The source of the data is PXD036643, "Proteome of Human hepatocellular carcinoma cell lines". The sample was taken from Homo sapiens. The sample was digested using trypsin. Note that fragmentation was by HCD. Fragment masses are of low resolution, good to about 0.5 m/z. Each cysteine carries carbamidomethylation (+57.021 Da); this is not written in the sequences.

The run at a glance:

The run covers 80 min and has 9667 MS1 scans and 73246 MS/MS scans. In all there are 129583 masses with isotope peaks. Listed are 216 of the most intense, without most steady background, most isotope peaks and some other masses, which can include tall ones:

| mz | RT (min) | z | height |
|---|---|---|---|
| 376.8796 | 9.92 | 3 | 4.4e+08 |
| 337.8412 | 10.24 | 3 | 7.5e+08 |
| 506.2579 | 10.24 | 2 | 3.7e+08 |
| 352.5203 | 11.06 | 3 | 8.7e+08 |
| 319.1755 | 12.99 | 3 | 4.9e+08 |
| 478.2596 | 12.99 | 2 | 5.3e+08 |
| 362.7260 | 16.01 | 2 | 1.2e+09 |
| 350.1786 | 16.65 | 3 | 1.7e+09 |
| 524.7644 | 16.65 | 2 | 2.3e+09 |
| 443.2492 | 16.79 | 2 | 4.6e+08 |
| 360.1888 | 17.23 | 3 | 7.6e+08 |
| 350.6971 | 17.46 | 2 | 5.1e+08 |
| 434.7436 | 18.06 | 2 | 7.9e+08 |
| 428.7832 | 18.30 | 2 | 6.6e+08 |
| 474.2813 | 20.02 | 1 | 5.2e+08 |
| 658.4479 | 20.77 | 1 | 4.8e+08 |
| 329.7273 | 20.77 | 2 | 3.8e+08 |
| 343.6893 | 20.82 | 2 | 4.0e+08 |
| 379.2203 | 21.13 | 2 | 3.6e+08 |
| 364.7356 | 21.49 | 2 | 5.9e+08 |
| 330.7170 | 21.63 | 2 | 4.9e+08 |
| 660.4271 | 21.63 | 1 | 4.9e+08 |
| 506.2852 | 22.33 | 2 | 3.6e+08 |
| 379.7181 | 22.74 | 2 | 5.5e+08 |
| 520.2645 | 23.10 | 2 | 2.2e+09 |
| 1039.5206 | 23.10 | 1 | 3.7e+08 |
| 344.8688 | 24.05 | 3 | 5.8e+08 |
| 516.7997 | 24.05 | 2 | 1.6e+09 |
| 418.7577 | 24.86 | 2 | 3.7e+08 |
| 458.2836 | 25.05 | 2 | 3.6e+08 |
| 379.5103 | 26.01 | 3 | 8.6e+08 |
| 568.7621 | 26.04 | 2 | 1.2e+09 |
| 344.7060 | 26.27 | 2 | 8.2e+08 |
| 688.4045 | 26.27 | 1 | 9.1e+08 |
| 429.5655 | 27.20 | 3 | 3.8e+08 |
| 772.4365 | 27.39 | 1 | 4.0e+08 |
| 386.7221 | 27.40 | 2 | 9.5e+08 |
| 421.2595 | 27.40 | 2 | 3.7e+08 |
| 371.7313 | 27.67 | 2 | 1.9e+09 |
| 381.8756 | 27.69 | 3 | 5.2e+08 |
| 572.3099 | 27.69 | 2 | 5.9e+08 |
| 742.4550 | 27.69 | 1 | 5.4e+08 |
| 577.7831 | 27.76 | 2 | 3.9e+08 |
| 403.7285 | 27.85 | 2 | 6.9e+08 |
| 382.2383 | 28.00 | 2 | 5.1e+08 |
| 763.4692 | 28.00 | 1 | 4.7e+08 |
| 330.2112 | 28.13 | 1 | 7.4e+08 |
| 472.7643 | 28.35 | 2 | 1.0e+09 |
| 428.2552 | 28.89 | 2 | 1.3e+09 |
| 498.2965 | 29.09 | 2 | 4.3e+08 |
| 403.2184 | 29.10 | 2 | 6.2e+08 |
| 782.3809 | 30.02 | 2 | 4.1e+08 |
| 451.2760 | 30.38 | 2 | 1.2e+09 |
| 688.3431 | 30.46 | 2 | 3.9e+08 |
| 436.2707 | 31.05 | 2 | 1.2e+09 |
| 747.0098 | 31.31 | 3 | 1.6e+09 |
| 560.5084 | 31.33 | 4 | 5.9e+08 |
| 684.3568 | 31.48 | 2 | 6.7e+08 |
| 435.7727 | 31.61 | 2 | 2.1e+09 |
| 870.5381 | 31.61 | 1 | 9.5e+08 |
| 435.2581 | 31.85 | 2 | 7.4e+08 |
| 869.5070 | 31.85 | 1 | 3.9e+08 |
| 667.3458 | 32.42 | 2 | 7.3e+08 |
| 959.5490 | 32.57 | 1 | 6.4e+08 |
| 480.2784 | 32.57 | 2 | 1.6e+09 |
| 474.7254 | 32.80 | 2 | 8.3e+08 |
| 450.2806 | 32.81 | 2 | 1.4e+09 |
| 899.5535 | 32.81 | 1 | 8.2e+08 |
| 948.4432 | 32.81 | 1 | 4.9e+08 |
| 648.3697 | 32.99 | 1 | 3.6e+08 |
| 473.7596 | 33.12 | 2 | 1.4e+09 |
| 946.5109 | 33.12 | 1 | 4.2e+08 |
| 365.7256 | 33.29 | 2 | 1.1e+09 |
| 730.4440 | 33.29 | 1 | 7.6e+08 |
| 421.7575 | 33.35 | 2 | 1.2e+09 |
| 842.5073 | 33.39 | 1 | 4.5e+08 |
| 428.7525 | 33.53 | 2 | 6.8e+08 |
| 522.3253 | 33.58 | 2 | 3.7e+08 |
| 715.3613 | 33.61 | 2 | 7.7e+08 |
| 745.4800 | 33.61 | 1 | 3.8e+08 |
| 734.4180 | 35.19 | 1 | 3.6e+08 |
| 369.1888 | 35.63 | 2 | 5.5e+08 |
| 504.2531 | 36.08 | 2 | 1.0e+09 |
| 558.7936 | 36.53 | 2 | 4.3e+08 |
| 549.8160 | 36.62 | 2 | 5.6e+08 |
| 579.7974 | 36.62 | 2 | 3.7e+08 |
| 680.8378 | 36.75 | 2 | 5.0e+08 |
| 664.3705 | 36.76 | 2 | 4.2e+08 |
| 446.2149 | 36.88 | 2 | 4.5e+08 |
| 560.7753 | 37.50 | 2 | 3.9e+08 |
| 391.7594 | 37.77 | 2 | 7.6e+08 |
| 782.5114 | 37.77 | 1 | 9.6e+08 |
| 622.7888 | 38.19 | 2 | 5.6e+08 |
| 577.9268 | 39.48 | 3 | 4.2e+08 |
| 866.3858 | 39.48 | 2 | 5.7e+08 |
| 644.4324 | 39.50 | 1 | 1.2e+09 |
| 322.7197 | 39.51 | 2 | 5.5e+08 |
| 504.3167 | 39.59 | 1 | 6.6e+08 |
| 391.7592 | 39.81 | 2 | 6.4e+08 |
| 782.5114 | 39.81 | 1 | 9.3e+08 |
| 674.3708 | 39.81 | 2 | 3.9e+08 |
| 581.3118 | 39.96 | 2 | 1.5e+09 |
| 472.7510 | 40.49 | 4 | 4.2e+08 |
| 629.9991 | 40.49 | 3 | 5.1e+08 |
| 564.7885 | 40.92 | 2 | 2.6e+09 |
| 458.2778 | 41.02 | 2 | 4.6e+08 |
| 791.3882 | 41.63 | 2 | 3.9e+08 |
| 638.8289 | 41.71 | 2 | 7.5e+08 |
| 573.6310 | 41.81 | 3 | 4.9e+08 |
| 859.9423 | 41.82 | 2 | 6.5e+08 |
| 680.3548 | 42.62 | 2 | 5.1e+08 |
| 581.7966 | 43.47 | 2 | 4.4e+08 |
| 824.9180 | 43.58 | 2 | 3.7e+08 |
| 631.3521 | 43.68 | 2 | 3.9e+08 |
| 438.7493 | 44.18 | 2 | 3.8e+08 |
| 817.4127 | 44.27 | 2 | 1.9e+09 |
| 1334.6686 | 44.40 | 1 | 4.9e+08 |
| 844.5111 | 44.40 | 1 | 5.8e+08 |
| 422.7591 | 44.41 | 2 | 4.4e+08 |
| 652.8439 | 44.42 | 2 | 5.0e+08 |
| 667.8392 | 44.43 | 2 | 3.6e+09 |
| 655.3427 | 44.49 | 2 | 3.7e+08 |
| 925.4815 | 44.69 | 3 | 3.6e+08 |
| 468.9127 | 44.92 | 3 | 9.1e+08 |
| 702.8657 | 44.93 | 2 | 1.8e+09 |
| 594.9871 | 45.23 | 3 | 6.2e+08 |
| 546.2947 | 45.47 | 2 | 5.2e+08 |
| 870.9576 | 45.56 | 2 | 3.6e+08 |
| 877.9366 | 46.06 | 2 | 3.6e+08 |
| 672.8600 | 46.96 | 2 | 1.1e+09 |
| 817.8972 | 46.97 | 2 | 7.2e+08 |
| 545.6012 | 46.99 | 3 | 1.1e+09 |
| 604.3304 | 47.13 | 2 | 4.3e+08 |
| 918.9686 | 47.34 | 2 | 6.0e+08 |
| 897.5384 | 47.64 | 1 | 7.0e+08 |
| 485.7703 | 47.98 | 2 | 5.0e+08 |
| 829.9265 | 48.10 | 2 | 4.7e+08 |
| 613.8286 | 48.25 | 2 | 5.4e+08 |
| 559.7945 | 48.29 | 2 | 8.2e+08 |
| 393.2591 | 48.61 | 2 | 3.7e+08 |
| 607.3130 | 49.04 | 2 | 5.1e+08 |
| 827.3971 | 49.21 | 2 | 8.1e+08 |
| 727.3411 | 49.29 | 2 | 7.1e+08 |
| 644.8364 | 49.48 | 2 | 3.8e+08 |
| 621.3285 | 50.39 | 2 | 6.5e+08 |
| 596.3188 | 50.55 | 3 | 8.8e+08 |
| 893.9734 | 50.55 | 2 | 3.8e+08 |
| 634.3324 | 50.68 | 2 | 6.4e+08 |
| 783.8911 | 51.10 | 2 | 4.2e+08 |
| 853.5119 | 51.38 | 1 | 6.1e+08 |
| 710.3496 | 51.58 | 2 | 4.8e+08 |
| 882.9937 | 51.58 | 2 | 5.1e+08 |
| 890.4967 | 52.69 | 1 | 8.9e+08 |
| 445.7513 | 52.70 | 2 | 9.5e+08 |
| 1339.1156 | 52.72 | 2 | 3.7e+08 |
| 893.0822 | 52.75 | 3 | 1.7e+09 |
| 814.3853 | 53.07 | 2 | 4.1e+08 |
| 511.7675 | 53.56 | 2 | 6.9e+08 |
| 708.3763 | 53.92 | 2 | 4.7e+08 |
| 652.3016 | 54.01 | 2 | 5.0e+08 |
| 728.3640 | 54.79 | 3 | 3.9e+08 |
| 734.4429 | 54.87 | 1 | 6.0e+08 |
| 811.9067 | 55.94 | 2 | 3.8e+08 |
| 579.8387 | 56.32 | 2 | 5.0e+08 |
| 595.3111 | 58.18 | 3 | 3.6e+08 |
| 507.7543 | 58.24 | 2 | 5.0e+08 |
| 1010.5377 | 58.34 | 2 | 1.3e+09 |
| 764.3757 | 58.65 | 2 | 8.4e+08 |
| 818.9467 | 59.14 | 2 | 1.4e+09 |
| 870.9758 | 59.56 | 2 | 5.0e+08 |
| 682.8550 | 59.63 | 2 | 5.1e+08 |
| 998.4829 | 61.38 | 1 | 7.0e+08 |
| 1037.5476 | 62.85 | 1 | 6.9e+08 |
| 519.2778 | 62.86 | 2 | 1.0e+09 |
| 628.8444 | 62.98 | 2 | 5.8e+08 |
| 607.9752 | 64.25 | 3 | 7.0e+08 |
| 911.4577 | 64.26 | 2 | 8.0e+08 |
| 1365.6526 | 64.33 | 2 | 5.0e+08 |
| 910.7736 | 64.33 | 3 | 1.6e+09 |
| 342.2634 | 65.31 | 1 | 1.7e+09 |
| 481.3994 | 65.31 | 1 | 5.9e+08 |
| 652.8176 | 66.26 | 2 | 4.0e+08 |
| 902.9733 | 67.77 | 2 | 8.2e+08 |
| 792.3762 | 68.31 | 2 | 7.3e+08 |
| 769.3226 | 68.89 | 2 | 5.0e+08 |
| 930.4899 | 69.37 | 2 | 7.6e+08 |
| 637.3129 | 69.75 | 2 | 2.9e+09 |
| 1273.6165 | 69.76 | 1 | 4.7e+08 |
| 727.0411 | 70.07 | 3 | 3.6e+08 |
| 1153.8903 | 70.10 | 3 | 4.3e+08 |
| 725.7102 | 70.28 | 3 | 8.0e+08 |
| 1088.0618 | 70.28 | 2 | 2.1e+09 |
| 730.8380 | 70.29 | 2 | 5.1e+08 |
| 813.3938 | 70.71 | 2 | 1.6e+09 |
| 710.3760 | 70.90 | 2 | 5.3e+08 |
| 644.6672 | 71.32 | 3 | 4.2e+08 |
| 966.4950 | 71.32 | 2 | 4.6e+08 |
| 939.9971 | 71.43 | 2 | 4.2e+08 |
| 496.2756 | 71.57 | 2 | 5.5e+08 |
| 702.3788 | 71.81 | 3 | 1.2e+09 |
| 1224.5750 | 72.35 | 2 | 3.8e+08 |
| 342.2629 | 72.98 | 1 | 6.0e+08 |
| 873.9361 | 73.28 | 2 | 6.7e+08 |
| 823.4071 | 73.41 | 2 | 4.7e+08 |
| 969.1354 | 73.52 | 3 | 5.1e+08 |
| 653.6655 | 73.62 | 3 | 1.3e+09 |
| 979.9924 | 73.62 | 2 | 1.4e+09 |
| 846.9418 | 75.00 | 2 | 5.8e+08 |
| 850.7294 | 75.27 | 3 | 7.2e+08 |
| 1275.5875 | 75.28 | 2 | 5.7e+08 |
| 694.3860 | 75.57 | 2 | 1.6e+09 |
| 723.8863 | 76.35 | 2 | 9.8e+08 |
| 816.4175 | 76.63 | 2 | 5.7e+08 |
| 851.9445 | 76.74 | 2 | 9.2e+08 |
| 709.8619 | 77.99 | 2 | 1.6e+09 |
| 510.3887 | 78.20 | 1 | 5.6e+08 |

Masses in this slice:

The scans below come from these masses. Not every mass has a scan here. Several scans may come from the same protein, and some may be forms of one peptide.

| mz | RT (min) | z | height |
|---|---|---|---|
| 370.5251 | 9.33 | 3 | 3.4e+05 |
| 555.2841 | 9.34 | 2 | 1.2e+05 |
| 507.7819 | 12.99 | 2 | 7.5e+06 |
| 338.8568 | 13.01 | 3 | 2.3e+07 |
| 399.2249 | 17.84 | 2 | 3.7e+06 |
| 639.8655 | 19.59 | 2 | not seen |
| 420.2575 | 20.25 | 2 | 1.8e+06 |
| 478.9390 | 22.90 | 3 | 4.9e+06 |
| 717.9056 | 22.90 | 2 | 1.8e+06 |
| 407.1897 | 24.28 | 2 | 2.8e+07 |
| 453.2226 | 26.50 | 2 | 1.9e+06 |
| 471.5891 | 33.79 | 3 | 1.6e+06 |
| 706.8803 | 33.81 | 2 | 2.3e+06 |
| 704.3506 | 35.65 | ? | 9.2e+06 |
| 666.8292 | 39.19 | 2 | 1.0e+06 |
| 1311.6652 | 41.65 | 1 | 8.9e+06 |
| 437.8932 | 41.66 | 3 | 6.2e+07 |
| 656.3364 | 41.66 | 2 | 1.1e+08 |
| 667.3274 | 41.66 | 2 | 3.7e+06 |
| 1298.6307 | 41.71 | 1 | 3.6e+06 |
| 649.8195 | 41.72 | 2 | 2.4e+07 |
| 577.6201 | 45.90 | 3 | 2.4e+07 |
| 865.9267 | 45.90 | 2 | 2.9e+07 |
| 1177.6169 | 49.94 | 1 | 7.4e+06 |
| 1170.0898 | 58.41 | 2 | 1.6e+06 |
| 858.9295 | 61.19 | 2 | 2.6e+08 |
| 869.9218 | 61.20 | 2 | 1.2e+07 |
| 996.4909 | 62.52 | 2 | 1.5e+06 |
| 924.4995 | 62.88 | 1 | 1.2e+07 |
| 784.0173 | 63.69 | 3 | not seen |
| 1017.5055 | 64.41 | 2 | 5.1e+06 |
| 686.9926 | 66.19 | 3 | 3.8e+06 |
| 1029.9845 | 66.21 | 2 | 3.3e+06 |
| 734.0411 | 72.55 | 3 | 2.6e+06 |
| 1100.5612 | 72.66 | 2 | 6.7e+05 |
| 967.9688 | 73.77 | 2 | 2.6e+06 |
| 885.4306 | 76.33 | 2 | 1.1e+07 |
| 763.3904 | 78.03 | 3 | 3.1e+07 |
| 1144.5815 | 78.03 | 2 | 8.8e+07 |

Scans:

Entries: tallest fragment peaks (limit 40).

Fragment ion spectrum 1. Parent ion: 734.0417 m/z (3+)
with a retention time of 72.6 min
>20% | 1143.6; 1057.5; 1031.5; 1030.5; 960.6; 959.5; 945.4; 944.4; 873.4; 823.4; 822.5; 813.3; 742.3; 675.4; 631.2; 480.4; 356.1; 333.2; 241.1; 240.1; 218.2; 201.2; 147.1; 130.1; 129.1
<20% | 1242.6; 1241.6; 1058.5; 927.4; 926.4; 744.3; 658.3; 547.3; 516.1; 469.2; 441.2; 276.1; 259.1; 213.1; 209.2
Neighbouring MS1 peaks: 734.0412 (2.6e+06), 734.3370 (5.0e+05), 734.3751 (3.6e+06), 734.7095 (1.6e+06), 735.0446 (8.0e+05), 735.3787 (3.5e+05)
Assignment: KEEEDLEALIAHFQTLDAK [99%]
Annotation: 147.1 is y(1), 218.2 is y(2), 333.2 is y(3), 547.3 is y(5), 675.4 is y(6), 822.5 is y(7), 959.5 is y(8), 1030.5 is y(9), 1143.6 is y(10), 259.1 is b(4)(2+), 631.2 is b(5), 744.3 is b(6), 873.4 is b(7), 944.4 is b(8), 1057.5 is b(9), 1241.6 is b(11), 129.1 is y(1)-H2O, 201.2 is y(2)-NH3, 658.3 is y(6)-NH3, 240.1 is b(2)-H2O, 926.4 is b(8)-H2O, 480.4 is y(8)(2+) or y(13)-H2O(3+), 516.1 is y(9)(2+) or b(4), 823.4 is y(7) isotope, 945.4 is b(8) isotope, 960.6 is y(8) isotope, 1031.5 is y(9) isotope, 1058.5 is b(9) isotope, 1242.6 is b(11) isotope

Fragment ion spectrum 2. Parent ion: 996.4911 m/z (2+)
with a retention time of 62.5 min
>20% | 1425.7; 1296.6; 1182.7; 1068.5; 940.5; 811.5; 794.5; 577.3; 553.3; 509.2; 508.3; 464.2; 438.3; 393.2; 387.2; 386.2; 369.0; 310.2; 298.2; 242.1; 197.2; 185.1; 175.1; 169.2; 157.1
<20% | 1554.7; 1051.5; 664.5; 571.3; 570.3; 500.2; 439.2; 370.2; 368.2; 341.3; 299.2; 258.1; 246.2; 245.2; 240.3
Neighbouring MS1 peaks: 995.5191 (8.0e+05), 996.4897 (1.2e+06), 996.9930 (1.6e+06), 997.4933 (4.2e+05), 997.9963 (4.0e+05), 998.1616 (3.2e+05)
Assignment: PVLQEENNQESFIAFAR [99%]
Annotation: 175.1 is y(1), 246.2 is y(2), 393.2 is y(3), 464.2 is y(4), 577.3 is y(5), 811.5 is y(7), 940.5 is y(8), 1068.5 is y(9), 1182.7 is y(10), 1296.6 is y(11), 1425.7 is y(12), 1554.7 is y(13), 197.2 is b(2), 310.2 is b(3), 438.3 is b(4), 157.1 is y(1)-H2O, 1051.5 is y(9)-NH3, 169.2 is a(2)

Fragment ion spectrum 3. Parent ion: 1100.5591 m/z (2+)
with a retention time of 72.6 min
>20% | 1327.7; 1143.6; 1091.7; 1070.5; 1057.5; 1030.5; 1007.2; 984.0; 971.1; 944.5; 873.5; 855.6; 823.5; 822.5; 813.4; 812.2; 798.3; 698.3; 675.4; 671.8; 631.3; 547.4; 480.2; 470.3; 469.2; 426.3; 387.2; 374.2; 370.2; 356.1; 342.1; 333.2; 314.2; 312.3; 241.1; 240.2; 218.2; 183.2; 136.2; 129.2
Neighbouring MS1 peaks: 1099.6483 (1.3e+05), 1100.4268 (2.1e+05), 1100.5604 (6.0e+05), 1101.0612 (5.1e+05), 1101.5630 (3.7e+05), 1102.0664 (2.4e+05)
Same neutral mass as scan 1, at another charge and at about the same time. Recurring here: that scan's b(9), y(2), y(3), y(5), y(6), y(7), y(9) and y(10).
Assignment: KEEEDLEALIAHFQTLDAK [99%]
Annotation: 218.2 is y(2), 333.2 is y(3), 547.4 is y(5), 675.4 is y(6), 822.5 is y(7), 1030.5 is y(9), 1143.6 is y(10), 1327.7 is y(12), 387.2 is b(3), 631.3 is b(5), 873.5 is b(7), 944.5 is b(8), 1057.5 is b(9), 129.2 is y(1)-H2O, 240.2 is b(2)-H2O, 241.1 is b(2)-NH3, 370.2 is b(3)-NH3, 1091.7 is parent-H2O(2+), 823.5 is y(7) isotope

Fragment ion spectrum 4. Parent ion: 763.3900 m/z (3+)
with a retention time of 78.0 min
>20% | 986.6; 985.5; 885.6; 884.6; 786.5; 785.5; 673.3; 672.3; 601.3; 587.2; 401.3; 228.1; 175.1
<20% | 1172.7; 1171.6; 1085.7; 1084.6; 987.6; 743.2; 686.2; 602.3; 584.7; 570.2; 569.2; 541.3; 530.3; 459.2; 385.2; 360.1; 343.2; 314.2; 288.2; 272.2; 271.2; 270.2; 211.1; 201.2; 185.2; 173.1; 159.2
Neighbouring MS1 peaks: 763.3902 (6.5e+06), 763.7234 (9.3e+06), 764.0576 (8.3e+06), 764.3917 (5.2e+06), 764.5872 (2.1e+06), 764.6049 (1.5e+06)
Assignment: VQDDEVGDGTTSVTVLAAELLR [99%]
Annotation: 175.1 is y(1), 288.2 is y(2), 401.3 is y(3), 201.2 is y(3)(2+), 530.3 is y(4), 601.3 is y(5), 672.3 is y(6), 785.5 is y(7), 884.6 is y(8), 985.5 is y(9), 1084.6 is y(10), 1171.6 is y(11), 228.1 is b(2), 343.2 is b(3), 587.2 is b(5), 686.2 is b(6), 743.2 is b(7), 270.2 is y(2)-H2O, 271.2 is y(2)-NH3, 211.1 is b(2)-NH3, 569.2 is b(5)-H2O, 570.2 is b(5)-NH3, 602.3 is y(5) isotope, 673.3 is y(6) isotope, 786.5 is y(7) isotope, 885.6 is y(8) isotope, 986.6 is y(9) isotope, 1085.7 is y(10) isotope, 1172.7 is y(11) isotope

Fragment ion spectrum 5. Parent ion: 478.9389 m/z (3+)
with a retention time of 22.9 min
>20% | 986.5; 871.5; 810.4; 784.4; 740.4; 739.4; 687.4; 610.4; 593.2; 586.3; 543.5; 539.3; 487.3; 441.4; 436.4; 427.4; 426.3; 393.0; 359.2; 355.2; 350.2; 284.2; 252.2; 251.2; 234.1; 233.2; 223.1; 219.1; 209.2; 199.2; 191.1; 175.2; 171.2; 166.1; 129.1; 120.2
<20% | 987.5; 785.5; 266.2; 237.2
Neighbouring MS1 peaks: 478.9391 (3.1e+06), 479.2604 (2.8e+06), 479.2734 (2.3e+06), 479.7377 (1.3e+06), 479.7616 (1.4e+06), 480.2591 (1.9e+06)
Assignment: LHVVDSPTVKPSR [99%]
Annotation: 175.2 is y(1), 359.2 is y(3), 487.3 is y(4), 586.3 is y(5), 687.4 is y(6), 784.4 is y(7), 393.0 is y(7)(2+), 871.5 is y(8), 436.4 is y(8)(2+), 986.5 is y(9), 543.5 is y(10)(2+), 593.2 is y(11)(2+), 441.4 is y(12)(3+), 251.2 is b(2), 350.2 is b(3), 233.2 is b(2)-H2O, 223.1 is a(2), 785.5 is y(7) isotope, 987.5 is y(9) isotope

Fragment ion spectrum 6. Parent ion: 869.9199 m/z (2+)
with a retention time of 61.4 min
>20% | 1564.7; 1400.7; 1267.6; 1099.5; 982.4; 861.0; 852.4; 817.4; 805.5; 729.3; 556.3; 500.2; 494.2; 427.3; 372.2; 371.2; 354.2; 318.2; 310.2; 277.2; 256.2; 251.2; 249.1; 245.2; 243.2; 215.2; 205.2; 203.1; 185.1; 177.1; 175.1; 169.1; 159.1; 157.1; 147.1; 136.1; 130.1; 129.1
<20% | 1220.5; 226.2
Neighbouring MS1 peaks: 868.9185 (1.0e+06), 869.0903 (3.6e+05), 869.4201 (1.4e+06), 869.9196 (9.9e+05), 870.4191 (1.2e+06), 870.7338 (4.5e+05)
Assignment: GFLNSSELSGLPAGPDR, carrying a sodium ion in place of a proton (+21.982 Da) at an undetermined site [40%] / something else [60%]
Annotation: 175.1 is y(1), 982.4 is y(10), 1220.5 is y(12), 205.2 is b(2), 318.2 is b(3), 1564.7 is b(16), 157.1 is y(1)-H2O, 427.3 is y(4)-NH3, 177.1 is a(2), 729.3 is a(7), 1099.5 is a(11), 1267.6 is a(13), 852.4 is b(8)-H2O or y(9)-NH3, 861.0 is parent-H2O(2+)

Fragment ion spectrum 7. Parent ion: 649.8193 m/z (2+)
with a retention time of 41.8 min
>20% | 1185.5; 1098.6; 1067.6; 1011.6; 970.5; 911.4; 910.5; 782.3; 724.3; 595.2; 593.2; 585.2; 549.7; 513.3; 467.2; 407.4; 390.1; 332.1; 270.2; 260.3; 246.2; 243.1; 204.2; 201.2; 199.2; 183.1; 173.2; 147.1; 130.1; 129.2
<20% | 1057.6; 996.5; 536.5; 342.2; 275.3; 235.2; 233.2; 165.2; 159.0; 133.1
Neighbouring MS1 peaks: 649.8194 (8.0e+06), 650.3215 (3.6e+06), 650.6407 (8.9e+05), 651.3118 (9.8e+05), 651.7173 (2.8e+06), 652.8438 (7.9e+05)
Assignment: LSSTWEGIQAGK with a sodium ion in place of a proton (+21.982 Da) (unlocalised) [90%]
Annotation: 147.1 is y(1), 204.2 is y(2), 275.3 is y(3), 724.3 is y(7), 910.5 is y(8), 1011.6 is y(9), 1098.6 is y(10), 549.7 is y(10)(2+), 1185.5 is y(11), 593.2 is y(11)(2+), 201.2 is b(2), 129.2 is y(1)-H2O, 183.1 is b(2)-H2O, 270.2 is b(3)-H2O, 173.2 is a(2), 260.3 is a(3), 996.5 is a(9), 159.0 is Imm-W, 911.4 is y(8) isotope

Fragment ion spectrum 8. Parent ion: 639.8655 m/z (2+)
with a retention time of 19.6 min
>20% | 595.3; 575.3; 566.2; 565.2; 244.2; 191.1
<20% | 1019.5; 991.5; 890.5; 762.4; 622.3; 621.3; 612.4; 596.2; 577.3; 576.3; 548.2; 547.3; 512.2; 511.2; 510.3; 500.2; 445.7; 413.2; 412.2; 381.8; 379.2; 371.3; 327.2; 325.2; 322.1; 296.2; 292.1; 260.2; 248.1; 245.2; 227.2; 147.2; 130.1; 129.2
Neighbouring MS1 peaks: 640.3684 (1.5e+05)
Assignment: RLHNQLQELK [99%]
Annotation: 147.2 is y(1), 260.2 is y(2), 325.2 is b(5)(2+), 762.4 is b(6), 381.8 is b(6)(2+), 890.5 is b(7), 445.7 is b(7)(2+), 1019.5 is b(8), 510.3 is b(8)(2+), 371.3 is y(3)-H2O, 500.2 is y(4)-NH3, 612.4 is y(5)-H2O, 129.2 is a(1), 379.2 is a(3), 621.3 is a(5), 991.5 is y(8)-H2O or a(8)

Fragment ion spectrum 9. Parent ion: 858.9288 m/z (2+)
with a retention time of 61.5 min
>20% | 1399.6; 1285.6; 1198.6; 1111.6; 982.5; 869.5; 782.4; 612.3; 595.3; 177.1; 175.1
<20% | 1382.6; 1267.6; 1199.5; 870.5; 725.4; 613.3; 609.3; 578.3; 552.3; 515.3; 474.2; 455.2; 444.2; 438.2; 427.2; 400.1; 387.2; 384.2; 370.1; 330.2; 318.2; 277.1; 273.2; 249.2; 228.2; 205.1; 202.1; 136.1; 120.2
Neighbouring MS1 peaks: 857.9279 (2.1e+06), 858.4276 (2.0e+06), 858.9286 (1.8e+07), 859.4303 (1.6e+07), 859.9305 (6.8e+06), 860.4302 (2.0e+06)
Assignment: GFLNSSELSGLPAGPDR [99%]
Annotation: 175.1 is y(1), 387.2 is y(3), 444.2 is y(4), 515.3 is y(5), 612.3 is y(6), 725.4 is y(7), 782.4 is y(8), 869.5 is y(9), 982.5 is y(10), 1111.6 is y(11), 1198.6 is y(12), 1285.6 is y(13), 1399.6 is y(14), 205.1 is b(2), 318.2 is b(3), 273.2 is y(2)-NH3, 370.1 is y(3)-NH3, 427.2 is y(4)-NH3, 595.3 is y(6)-NH3, 1267.6 is y(13)-H2O, 1382.6 is y(14)-NH3, 177.1 is a(2), 578.3 is a(6), 120.2 is Imm-F, 613.3 is y(6) isotope, 870.5 is y(9) isotope, 1199.5 is y(12) isotope

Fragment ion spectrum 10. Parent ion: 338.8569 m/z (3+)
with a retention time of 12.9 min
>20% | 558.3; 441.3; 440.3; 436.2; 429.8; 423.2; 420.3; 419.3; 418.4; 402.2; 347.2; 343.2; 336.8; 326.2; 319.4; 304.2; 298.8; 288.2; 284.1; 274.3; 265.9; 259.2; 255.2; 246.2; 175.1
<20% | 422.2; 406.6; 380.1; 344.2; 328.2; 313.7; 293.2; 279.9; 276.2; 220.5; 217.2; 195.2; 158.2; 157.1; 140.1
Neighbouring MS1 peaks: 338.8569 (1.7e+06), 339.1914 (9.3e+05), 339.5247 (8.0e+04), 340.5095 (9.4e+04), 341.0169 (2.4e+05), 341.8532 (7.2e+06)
Assignment: RFDRPPAR [99%]
Annotation: 175.1 is y(1), 246.2 is y(2), 343.2 is y(3), 440.3 is y(4), 298.8 is y(5)(2+), 429.8 is y(7)(2+), 304.2 is b(2), 419.3 is b(3), 288.2 is b(4)(2+), 336.8 is b(5)(2+), 157.1 is y(1)-H2O, 402.2 is b(3)-NH3, 276.2 is a(2), 420.3 is b(3) isotope, 441.3 is y(4) isotope

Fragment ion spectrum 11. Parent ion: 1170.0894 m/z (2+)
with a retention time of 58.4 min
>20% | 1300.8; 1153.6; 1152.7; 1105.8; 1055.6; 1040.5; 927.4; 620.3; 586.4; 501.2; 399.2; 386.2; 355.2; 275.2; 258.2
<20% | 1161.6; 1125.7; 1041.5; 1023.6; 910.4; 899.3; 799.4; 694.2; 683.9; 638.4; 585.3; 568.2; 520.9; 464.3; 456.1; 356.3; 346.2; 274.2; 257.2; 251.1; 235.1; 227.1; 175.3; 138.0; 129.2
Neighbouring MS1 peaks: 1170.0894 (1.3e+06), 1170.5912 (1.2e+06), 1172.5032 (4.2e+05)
Assignment: RIEGEVNEILFCQLHPEQK [99%]
Annotation: 275.2 is y(2), 501.2 is y(4), 638.4 is y(5), 399.2 is b(3), 585.3 is b(5), 927.4 is b(8), 1040.5 is b(9), 520.9 is b(9)(2+), 1153.6 is b(10), 1300.8 is b(11), 257.2 is y(2)-H2O, 258.2 is y(2)-NH3, 386.2 is y(3)-H2O, 620.3 is y(5)-H2O, 568.2 is b(5)-NH3, 910.4 is b(8)-NH3, 1023.6 is b(9)-NH3, 1125.7 is a(10), 1041.5 is b(9) isotope

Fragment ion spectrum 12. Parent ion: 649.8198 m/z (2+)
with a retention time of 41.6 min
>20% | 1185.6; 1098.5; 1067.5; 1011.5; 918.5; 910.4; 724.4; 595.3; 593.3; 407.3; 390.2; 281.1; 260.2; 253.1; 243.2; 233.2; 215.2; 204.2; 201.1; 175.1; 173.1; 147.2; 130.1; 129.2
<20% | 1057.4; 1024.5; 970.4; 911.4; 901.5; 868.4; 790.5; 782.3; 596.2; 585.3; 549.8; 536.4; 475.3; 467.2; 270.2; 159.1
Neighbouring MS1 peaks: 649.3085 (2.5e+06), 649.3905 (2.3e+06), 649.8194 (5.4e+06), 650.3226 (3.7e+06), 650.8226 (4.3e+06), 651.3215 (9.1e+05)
Same precursor as scan 7 and at about the same time. Shared peaks include scan 7's y(2), y(7), y(8), y(9), y(10), y(10)(2+), y(11) and y(11)(2+).
Assignment: LSSTWEGIQAGK with a sodium ion in place of a proton (+21.982 Da) (unlocalised) [90%]
Annotation: 147.2 is y(1), 204.2 is y(2), 724.4 is y(7), 910.4 is y(8), 1011.5 is y(9), 1098.5 is y(10), 549.8 is y(10)(2+), 1185.6 is y(11), 593.3 is y(11)(2+), 201.1 is b(2), 1024.5 is b(9), 270.2 is b(3)-H2O, 173.1 is a(2), 260.2 is a(3), 868.4 is a(8), 1067.5 is a(10), 159.1 is Imm-W, 911.4 is y(8) isotope

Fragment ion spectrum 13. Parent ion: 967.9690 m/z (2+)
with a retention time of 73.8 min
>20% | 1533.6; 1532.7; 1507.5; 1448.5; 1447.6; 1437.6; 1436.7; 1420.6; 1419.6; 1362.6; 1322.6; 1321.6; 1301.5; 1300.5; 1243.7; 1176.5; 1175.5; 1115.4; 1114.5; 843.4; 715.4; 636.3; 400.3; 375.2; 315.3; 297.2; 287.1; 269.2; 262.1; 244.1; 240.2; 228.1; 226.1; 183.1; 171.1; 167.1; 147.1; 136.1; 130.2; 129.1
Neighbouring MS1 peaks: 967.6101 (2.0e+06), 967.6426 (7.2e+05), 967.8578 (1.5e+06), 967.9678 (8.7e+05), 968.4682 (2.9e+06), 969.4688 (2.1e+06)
Assignment: LGGSLADSYLDEGFLLDK with a sodium ion in place of a proton (+21.982 Da); the site is not settled [90%]
Annotation: 147.1 is y(1), 262.1 is y(2), 375.2 is y(3), 1321.6 is y(11), 1436.7 is y(12), 1507.5 is y(13), 171.1 is b(2), 228.1 is b(3), 315.3 is b(4), 1114.5 is b(11), 1243.7 is b(12), 1300.5 is b(13), 1447.6 is b(14), 129.1 is y(1)-H2O, 297.2 is b(4)-H2O, 400.3 is a(5), 136.1 is Imm-Y, 1115.4 is b(11) isotope, 1301.5 is b(13) isotope, 1322.6 is y(11) isotope, 1437.6 is y(12) isotope, 1448.5 is b(14) isotope

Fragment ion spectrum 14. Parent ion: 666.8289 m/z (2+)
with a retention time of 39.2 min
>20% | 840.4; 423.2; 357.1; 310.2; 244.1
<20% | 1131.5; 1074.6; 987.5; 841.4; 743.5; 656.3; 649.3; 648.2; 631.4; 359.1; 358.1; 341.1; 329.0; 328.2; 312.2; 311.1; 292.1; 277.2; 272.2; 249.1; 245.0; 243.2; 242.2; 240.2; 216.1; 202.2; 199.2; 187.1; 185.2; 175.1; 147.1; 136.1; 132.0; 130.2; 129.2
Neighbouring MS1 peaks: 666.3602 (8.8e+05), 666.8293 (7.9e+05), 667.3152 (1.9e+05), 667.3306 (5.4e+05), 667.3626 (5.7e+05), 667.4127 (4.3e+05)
Assignment: NSGSFPSPSISPR [99%]
Annotation: 175.1 is y(1), 272.2 is y(2), 359.1 is y(3), 656.3 is y(6), 743.5 is y(7), 840.4 is y(8), 987.5 is y(9), 1074.6 is y(10), 1131.5 is y(11), 202.2 is b(2), 341.1 is y(3)-H2O, 242.2 is b(3)-NH3, 328.2 is b(4)-H2O, 649.3 is a(7), 841.4 is y(8) isotope

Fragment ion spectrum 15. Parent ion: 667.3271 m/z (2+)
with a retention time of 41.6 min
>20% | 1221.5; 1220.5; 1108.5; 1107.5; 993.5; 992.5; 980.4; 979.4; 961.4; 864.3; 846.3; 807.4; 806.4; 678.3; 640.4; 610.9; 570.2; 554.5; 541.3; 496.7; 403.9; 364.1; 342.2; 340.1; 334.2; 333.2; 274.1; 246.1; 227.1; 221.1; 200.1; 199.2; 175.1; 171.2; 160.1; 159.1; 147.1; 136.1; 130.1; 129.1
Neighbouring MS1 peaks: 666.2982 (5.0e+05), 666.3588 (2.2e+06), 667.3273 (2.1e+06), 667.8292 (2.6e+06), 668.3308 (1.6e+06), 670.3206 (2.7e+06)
Assignment: ILDWHVANTDK and a sodium ion in place of a proton (+21.982 Da), position not fixed by the fragments [90%]
Annotation: 147.1 is y(1), 570.2 is y(5), 806.4 is y(7), 403.9 is y(7)(2+), 992.5 is y(8), 496.7 is y(8)(2+), 1107.5 is y(9), 554.5 is y(9)(2+), 1220.5 is y(10), 610.9 is y(10)(2+), 227.1 is b(2), 342.2 is b(3), 333.2 is b(5)(2+), 129.1 is y(1)-H2O, 199.2 is a(2), 159.1 is Imm-W, 807.4 is y(7) isotope, 993.5 is y(8) isotope, 1108.5 is y(9) isotope, 1221.5 is y(10) isotope

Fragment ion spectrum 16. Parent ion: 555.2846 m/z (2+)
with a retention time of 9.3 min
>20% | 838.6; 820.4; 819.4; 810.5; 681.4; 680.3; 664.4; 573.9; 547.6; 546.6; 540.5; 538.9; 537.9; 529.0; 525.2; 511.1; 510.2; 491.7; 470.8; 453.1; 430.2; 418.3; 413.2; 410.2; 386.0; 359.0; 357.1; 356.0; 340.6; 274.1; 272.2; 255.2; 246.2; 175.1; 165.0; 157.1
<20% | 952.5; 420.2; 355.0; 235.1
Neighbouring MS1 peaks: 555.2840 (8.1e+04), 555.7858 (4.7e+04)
Assignment: CLRPHSSPR [99%]
Annotation: 175.1 is y(1), 272.2 is y(2), 680.3 is y(6), 340.6 is y(6)(2+), 274.1 is b(2), 430.2 is b(3), 664.4 is b(5), 838.6 is b(7), 157.1 is y(1)-H2O, 819.4 is y(7)-NH3, 413.2 is b(3)-NH3, 510.2 is b(4)-NH3, 820.4 is b(7)-H2O, 246.2 is a(2), 255.2 is y(2)-NH3 or b(4)-H2O(2+), 546.6 is parent-H2O(2+), 681.4 is y(6) isotope

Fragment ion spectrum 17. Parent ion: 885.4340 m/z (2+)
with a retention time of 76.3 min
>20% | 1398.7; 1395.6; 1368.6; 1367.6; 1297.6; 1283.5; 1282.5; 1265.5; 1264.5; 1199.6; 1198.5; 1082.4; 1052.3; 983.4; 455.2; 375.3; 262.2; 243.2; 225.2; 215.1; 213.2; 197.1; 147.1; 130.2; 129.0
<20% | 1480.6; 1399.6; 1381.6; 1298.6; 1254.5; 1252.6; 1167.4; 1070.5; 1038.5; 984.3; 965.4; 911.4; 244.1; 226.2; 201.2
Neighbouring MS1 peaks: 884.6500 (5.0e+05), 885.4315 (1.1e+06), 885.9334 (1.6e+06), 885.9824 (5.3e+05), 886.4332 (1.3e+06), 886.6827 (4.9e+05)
Assignment: ELETVCNDVLSLLDK + a sodium ion in place of a proton (+21.982 Da) (site open) [90%]
Annotation: 147.1 is y(1), 262.2 is y(2), 375.3 is y(3), 1038.5 is y(9), 1198.5 is y(10), 1297.6 is y(11), 1398.7 is y(12), 243.2 is b(2), 983.4 is b(8), 1082.4 is b(9), 1282.5 is b(11), 1395.6 is b(12), 129.0 is y(1)-H2O, 1381.6 is y(12)-NH3, 225.2 is b(2)-H2O, 455.2 is b(4)-H2O, 965.4 is b(8)-H2O, 1264.5 is b(11)-H2O, 215.1 is a(2), 1254.5 is a(11), 984.3 is b(8) isotope, 1199.6 is y(10) isotope, 1283.5 is b(11) isotope, 1298.6 is y(11) isotope, 1399.6 is y(12) isotope

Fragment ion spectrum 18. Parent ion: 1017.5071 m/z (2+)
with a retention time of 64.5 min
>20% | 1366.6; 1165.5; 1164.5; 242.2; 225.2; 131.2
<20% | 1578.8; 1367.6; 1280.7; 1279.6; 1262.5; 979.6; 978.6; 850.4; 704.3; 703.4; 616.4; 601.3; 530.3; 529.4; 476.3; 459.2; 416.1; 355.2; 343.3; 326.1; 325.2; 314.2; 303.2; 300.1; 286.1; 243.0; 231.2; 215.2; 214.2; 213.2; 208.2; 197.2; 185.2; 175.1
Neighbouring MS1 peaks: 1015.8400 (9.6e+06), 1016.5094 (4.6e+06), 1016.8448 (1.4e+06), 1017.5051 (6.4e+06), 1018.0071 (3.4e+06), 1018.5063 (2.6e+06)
Assignment: LQITPDSN(+0.98)GEQFSSLIQR [98%]
Annotation: 175.1 is y(1), 303.2 is y(2), 416.1 is y(3), 529.4 is y(4), 616.4 is y(5), 703.4 is y(6), 850.4 is y(7), 978.6 is y(8), 1164.5 is y(10), 1279.6 is y(11), 1366.6 is y(12), 1578.8 is y(14), 242.2 is b(2), 355.2 is b(3), 286.1 is y(2)-NH3, 1262.5 is y(11)-NH3, 225.2 is b(2)-NH3, 704.3 is y(6) isotope, 979.6 is y(8) isotope, 1165.5 is y(10) isotope, 1280.7 is y(11) isotope, 1367.6 is y(12) isotope

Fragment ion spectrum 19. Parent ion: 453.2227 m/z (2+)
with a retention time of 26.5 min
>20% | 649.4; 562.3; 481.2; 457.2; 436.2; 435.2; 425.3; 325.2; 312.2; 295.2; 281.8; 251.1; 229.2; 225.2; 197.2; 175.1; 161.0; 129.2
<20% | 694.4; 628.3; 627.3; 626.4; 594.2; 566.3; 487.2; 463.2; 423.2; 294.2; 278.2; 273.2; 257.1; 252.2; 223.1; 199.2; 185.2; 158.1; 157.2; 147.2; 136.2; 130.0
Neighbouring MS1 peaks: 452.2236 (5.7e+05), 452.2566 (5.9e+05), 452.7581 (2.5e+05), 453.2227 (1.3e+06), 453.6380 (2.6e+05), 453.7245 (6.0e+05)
Assignment: no confident match

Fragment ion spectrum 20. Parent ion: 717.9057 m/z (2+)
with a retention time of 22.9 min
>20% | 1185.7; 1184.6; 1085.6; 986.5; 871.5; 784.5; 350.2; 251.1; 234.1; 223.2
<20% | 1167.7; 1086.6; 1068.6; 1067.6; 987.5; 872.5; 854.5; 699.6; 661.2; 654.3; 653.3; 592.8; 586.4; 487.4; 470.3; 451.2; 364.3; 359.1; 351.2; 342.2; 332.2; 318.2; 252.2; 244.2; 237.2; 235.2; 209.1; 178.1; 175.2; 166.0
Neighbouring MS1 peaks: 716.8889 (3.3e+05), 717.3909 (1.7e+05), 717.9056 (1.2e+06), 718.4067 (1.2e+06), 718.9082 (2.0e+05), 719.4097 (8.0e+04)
Same neutral mass as scan 5, in a different charge state and at about the same time. Recurring here: that scan's y(1), y(3), y(4), y(5), y(7), y(8), y(9) and y(11)(2+).
Assignment: LHVVDSPTVKPSR [99%]
Annotation: 175.2 is y(1), 359.1 is y(3), 487.4 is y(4), 586.4 is y(5), 784.5 is y(7), 871.5 is y(8), 986.5 is y(9), 1085.6 is y(10), 1184.6 is y(11), 592.8 is y(11)(2+), 661.2 is y(12)(2+), 251.1 is b(2), 350.2 is b(3), 244.2 is y(2)-H2O, 342.2 is y(3)-NH3, 470.3 is y(4)-NH3, 854.5 is y(8)-NH3, 1067.6 is y(10)-H2O, 1068.6 is y(10)-NH3, 1167.7 is y(11)-NH3, 234.1 is b(2)-NH3, 332.2 is b(3)-H2O, 223.2 is a(2), 351.2 is b(3) isotope, 872.5 is y(8) isotope, 987.5 is y(9) isotope, 1086.6 is y(10) isotope, 1185.7 is y(11) isotope

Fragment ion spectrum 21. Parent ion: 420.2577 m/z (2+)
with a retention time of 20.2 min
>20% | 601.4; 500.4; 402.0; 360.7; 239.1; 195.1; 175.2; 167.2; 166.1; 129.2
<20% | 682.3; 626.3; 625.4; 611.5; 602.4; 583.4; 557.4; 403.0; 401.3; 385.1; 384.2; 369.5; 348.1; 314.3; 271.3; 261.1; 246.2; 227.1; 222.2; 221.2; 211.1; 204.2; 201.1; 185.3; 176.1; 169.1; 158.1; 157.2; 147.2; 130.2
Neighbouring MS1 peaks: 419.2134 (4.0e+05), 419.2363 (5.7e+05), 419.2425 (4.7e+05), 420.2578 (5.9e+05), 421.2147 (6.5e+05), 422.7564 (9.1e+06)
Assignment: THTVLLR [99%]
Annotation: 175.2 is y(1), 401.3 is y(3), 500.4 is y(4), 601.4 is y(5), 239.1 is b(2), 157.2 is y(1)-H2O, 158.1 is y(1)-NH3, 271.3 is y(2)-NH3, 384.2 is y(3)-NH3, 583.4 is y(5)-H2O, 221.2 is b(2)-H2O, 211.1 is a(2), 602.4 is y(5) isotope

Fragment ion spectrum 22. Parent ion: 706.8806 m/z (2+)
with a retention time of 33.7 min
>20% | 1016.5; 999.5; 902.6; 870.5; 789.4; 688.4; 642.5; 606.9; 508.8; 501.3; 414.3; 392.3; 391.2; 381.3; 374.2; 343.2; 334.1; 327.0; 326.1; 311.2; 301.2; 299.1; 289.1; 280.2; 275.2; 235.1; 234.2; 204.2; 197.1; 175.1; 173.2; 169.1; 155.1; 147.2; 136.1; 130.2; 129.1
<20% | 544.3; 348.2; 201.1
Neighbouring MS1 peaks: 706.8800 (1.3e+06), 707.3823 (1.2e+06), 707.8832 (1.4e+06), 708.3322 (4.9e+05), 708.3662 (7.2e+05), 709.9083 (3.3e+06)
Assignment: EAPVNLCKPSLGK [99%]
Annotation: 147.2 is y(1), 204.2 is y(2), 501.3 is y(5), 789.4 is y(7), 902.6 is y(8), 1016.5 is y(9), 508.8 is y(9)(2+), 606.9 is y(11)(2+), 642.5 is y(12)(2+), 201.1 is b(2), 129.1 is y(1)-H2O, 299.1 is y(3)-H2O, 999.5 is y(9)-NH3, 280.2 is b(3)-H2O, 173.2 is a(2)

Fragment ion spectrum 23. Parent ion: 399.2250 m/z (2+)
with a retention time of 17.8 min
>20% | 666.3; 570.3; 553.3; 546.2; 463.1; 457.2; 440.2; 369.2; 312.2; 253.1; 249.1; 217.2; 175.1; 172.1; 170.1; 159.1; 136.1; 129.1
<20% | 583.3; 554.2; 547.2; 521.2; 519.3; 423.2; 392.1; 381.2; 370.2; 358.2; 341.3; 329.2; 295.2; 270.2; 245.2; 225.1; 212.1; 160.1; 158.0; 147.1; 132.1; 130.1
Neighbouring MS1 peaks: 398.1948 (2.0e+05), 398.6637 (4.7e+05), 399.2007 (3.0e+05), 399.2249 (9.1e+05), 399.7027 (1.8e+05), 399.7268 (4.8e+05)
Assignment: MILAGHR [99%]
Annotation: 175.1 is y(1), 312.2 is y(2), 369.2 is y(3), 440.2 is y(4), 553.3 is y(5), 666.3 is y(6), 245.2 is b(2), 358.2 is b(3), 423.2 is y(4)-NH3, 217.2 is a(2), 370.2 is y(3) isotope, 554.2 is y(5) isotope

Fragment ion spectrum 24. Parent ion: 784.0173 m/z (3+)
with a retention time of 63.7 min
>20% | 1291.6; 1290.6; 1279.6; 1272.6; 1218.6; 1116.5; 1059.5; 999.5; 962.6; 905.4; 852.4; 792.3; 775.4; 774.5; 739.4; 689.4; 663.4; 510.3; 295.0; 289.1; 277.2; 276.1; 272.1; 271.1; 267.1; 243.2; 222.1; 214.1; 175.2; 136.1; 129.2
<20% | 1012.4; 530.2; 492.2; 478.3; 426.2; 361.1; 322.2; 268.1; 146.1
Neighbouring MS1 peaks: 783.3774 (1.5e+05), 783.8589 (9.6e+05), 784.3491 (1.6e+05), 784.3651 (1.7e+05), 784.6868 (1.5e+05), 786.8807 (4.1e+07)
Assignment: VNIVFNYDMPEDSDTYLHR plus a sodium ion in place of a proton (+21.982 Da), site not determined [40%] / something else [60%]
Annotation: 175.2 is y(1), 689.4 is y(5), 1012.4 is y(16)(2+), 214.1 is b(2), 426.2 is b(4), 295.0 is y(4)(2+) or y(2)-NH3, 136.1 is Imm-Y

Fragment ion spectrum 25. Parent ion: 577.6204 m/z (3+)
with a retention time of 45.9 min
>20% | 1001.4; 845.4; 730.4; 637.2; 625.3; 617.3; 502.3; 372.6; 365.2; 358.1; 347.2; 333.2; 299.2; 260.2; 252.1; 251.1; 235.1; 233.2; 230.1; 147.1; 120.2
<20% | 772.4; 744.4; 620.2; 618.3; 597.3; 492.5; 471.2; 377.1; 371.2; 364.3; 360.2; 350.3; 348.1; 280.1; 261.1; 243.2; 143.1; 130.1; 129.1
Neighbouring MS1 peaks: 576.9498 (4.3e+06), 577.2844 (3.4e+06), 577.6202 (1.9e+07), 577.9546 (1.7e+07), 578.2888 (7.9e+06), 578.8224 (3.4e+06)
Assignment: LNHPYFNDLDNQIK [99%]
Annotation: 147.1 is y(1), 260.2 is y(2), 502.3 is y(4), 617.3 is y(5), 730.4 is y(6), 845.4 is y(7), 365.2 is b(3), 625.3 is b(5), 772.4 is b(6), 1001.4 is b(8), 129.1 is y(1)-H2O, 130.1 is y(1)-NH3, 243.2 is y(2)-NH3, 471.2 is y(8)-H2O(2+), 347.2 is b(3)-H2O, 597.3 is a(5), 744.4 is a(6), 120.2 is Imm-F, 618.3 is y(5) isotope

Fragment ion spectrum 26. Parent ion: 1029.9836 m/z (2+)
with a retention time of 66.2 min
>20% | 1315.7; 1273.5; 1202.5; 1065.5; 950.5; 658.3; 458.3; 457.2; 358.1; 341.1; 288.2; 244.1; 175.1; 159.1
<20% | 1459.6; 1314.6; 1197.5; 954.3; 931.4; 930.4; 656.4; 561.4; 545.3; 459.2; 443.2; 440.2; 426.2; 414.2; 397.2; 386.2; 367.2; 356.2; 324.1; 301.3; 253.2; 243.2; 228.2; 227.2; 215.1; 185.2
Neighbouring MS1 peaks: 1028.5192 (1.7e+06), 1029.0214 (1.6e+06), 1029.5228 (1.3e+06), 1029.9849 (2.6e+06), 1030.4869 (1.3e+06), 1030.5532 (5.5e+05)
Assignment: WGNIEWAHDYELQELR [99%]
Annotation: 175.1 is y(1), 288.2 is y(2), 545.3 is y(4), 658.3 is y(5), 950.5 is y(7), 1065.5 is y(8), 1202.5 is y(9), 1273.5 is y(10), 1459.6 is y(11), 244.1 is b(2), 358.1 is b(3), 341.1 is b(3)-NH3, 443.2 is a(4)

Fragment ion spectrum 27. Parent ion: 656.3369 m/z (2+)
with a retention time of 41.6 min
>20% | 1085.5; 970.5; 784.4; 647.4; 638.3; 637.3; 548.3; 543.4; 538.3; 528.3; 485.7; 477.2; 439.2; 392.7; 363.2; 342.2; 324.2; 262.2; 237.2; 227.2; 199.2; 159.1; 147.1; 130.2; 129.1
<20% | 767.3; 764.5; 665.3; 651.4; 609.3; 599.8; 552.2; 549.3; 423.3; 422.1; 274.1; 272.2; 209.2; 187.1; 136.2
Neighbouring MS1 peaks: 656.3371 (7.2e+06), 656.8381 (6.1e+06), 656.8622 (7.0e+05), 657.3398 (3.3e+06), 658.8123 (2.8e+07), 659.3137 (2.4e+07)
Against scan 15, the neutral mass is about 21.98 Da lighter. The peaks in common include that scan's b(2), b(3) and y(1). Shifted by that mass, divided by the ion's charge: scan 15's y(5) to 548.3, y(7) to 784.4, y(7)(2+) to 392.7, y(8) to 970.5, y(8)(2+) to 485.7.
Assignment: ILDWHVANTDK [99%]
Annotation: 147.1 is y(1), 262.2 is y(2), 363.2 is y(3), 477.2 is y(4), 548.3 is y(5), 784.4 is y(7), 392.7 is y(7)(2+), 970.5 is y(8), 485.7 is y(8)(2+), 1085.5 is y(9), 543.4 is y(9)(2+), 599.8 is y(10)(2+), 227.2 is b(2), 342.2 is b(3), 528.3 is b(4), 665.3 is b(5), 764.5 is b(6), 129.1 is y(1)-H2O, 767.3 is y(7)-NH3, 209.2 is b(2)-H2O, 199.2 is a(2), 637.3 is a(5), 324.2 is b(3)-H2O or y(6)(2+), 159.1 is Imm-W, 549.3 is y(5) isotope

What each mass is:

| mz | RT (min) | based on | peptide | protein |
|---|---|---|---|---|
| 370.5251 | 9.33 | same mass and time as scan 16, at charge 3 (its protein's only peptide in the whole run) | CLRPHSSPR | ACAP3 (rests on one peptide) |
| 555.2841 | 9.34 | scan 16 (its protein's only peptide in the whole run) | CLRPHSSPR | ACAP3 (rests on one peptide) |
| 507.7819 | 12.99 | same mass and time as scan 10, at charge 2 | RFDRPPAR | SRSF7 |
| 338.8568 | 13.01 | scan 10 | RFDRPPAR | SRSF7 |
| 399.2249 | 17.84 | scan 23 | MILAGHR | TRAPPC8 |
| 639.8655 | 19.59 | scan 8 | RLHNQLQELK | KIFC1 |
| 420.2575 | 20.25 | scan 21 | THTVLLR | THBS3 |
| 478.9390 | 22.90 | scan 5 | LHVVDSPTVKPSR | METTL13 |
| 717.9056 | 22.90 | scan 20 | LHVVDSPTVKPSR | METTL13 |
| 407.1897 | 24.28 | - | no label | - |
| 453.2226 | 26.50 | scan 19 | no label | - |
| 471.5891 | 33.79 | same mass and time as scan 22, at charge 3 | EAPVNLCKPSLGK | MTUS1 |
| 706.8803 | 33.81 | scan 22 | EAPVNLCKPSLGK | MTUS1 |
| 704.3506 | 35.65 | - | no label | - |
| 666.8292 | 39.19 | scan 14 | NSGSFPSPSISPR | MTUS1 |
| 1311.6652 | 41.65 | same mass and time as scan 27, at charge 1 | ILDWHVANTDK | TALDO1 |
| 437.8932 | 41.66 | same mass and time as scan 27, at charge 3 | ILDWHVANTDK | TALDO1 |
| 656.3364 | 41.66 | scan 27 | ILDWHVANTDK | TALDO1 |
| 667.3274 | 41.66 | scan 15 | ILDWHVANTDK with a sodium ion in place of a proton (+21.982 Da) (unlocalised) | TALDO1 |
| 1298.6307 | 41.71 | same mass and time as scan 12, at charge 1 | LSSTWEGIQAGK with a sodium ion in place of a proton (+21.982 Da); the site is not settled | TALDO1 |
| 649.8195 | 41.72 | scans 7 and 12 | LSSTWEGIQAGK and a sodium ion in place of a proton (+21.982 Da), position not fixed by the fragments | TALDO1 |
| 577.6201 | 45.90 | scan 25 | LNHPYFNDLDNQIK | CDK1 |
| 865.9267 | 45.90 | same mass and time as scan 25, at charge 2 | LNHPYFNDLDNQIK | CDK1 |
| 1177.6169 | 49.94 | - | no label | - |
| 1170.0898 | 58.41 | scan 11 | RIEGEVNEILFCQLHPEQK | METTL13 |
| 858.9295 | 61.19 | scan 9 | GFLNSSELSGLPAGPDR | TSFM |
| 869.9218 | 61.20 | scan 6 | GFLNSSELSGLPAGPDR and a sodium ion in place of a proton (+21.982 Da), position not fixed by the fragments (only a guess) | TSFM, if the peptide is right |
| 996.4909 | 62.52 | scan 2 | PVLQEENNQESFIAFAR | EFL1 |
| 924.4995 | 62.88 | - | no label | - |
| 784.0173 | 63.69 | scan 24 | VNIVFNYDMPEDSDTYLHR with a sodium ion in place of a proton (+21.982 Da) (unlocalised) (only a guess) | DDX39A, if the peptide is right |
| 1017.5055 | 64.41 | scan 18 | LQITPDSN(+0.98)GEQFSSLIQR | NEDD4L |
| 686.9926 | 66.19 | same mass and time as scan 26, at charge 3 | WGNIEWAHDYELQELR | ATPAF2 |
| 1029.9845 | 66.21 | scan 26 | WGNIEWAHDYELQELR | ATPAF2 |
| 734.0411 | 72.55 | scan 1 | KEEEDLEALIAHFQTLDAK | KLHDC4 |
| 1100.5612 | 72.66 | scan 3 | KEEEDLEALIAHFQTLDAK | KLHDC4 |
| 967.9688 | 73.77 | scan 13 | LGGSLADSYLDEGFLLDK and a sodium ion in place of a proton (+21.982 Da), position not fixed by the fragments | CCT2 |
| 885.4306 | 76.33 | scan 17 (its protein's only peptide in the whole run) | ELETVCNDVLSLLDK, carrying a sodium ion in place of a proton (+21.982 Da) at an undetermined site | YWHAH (rests on one peptide) |
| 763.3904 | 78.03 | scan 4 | VQDDEVGDGTTSVTVLAAELLR | CCT2 |
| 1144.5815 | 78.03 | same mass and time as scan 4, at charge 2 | VQDDEVGDGTTSVTVLAAELLR | CCT2 |

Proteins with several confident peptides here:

- Scans 4 and 13: 2 peptides of T-complex protein 1 subunit beta (CCT2, P78371). These scans cover residues 90-111 and 205-222 of its 535 residues.
- Scans 5, 11 and 20: 2 peptides of eEF1A lysine and N-terminal methyltransferase (METTL13, Q8N6R0). These scans cover residues 284-296 and 641-659 of its 699 residues.
- Scans 7, 12, 15 and 27: 2 peptides of Transaldolase (TALDO1, P37837). These scans cover residues 143-154 and 193-203 of its 337 residues.
- Scans 14 and 22: 2 peptides of Microtubule-associated tumor suppressor 1 (MTUS1, Q9ULD2). These scans cover residues 469-481 and 1258-1270 of its 1270 residues.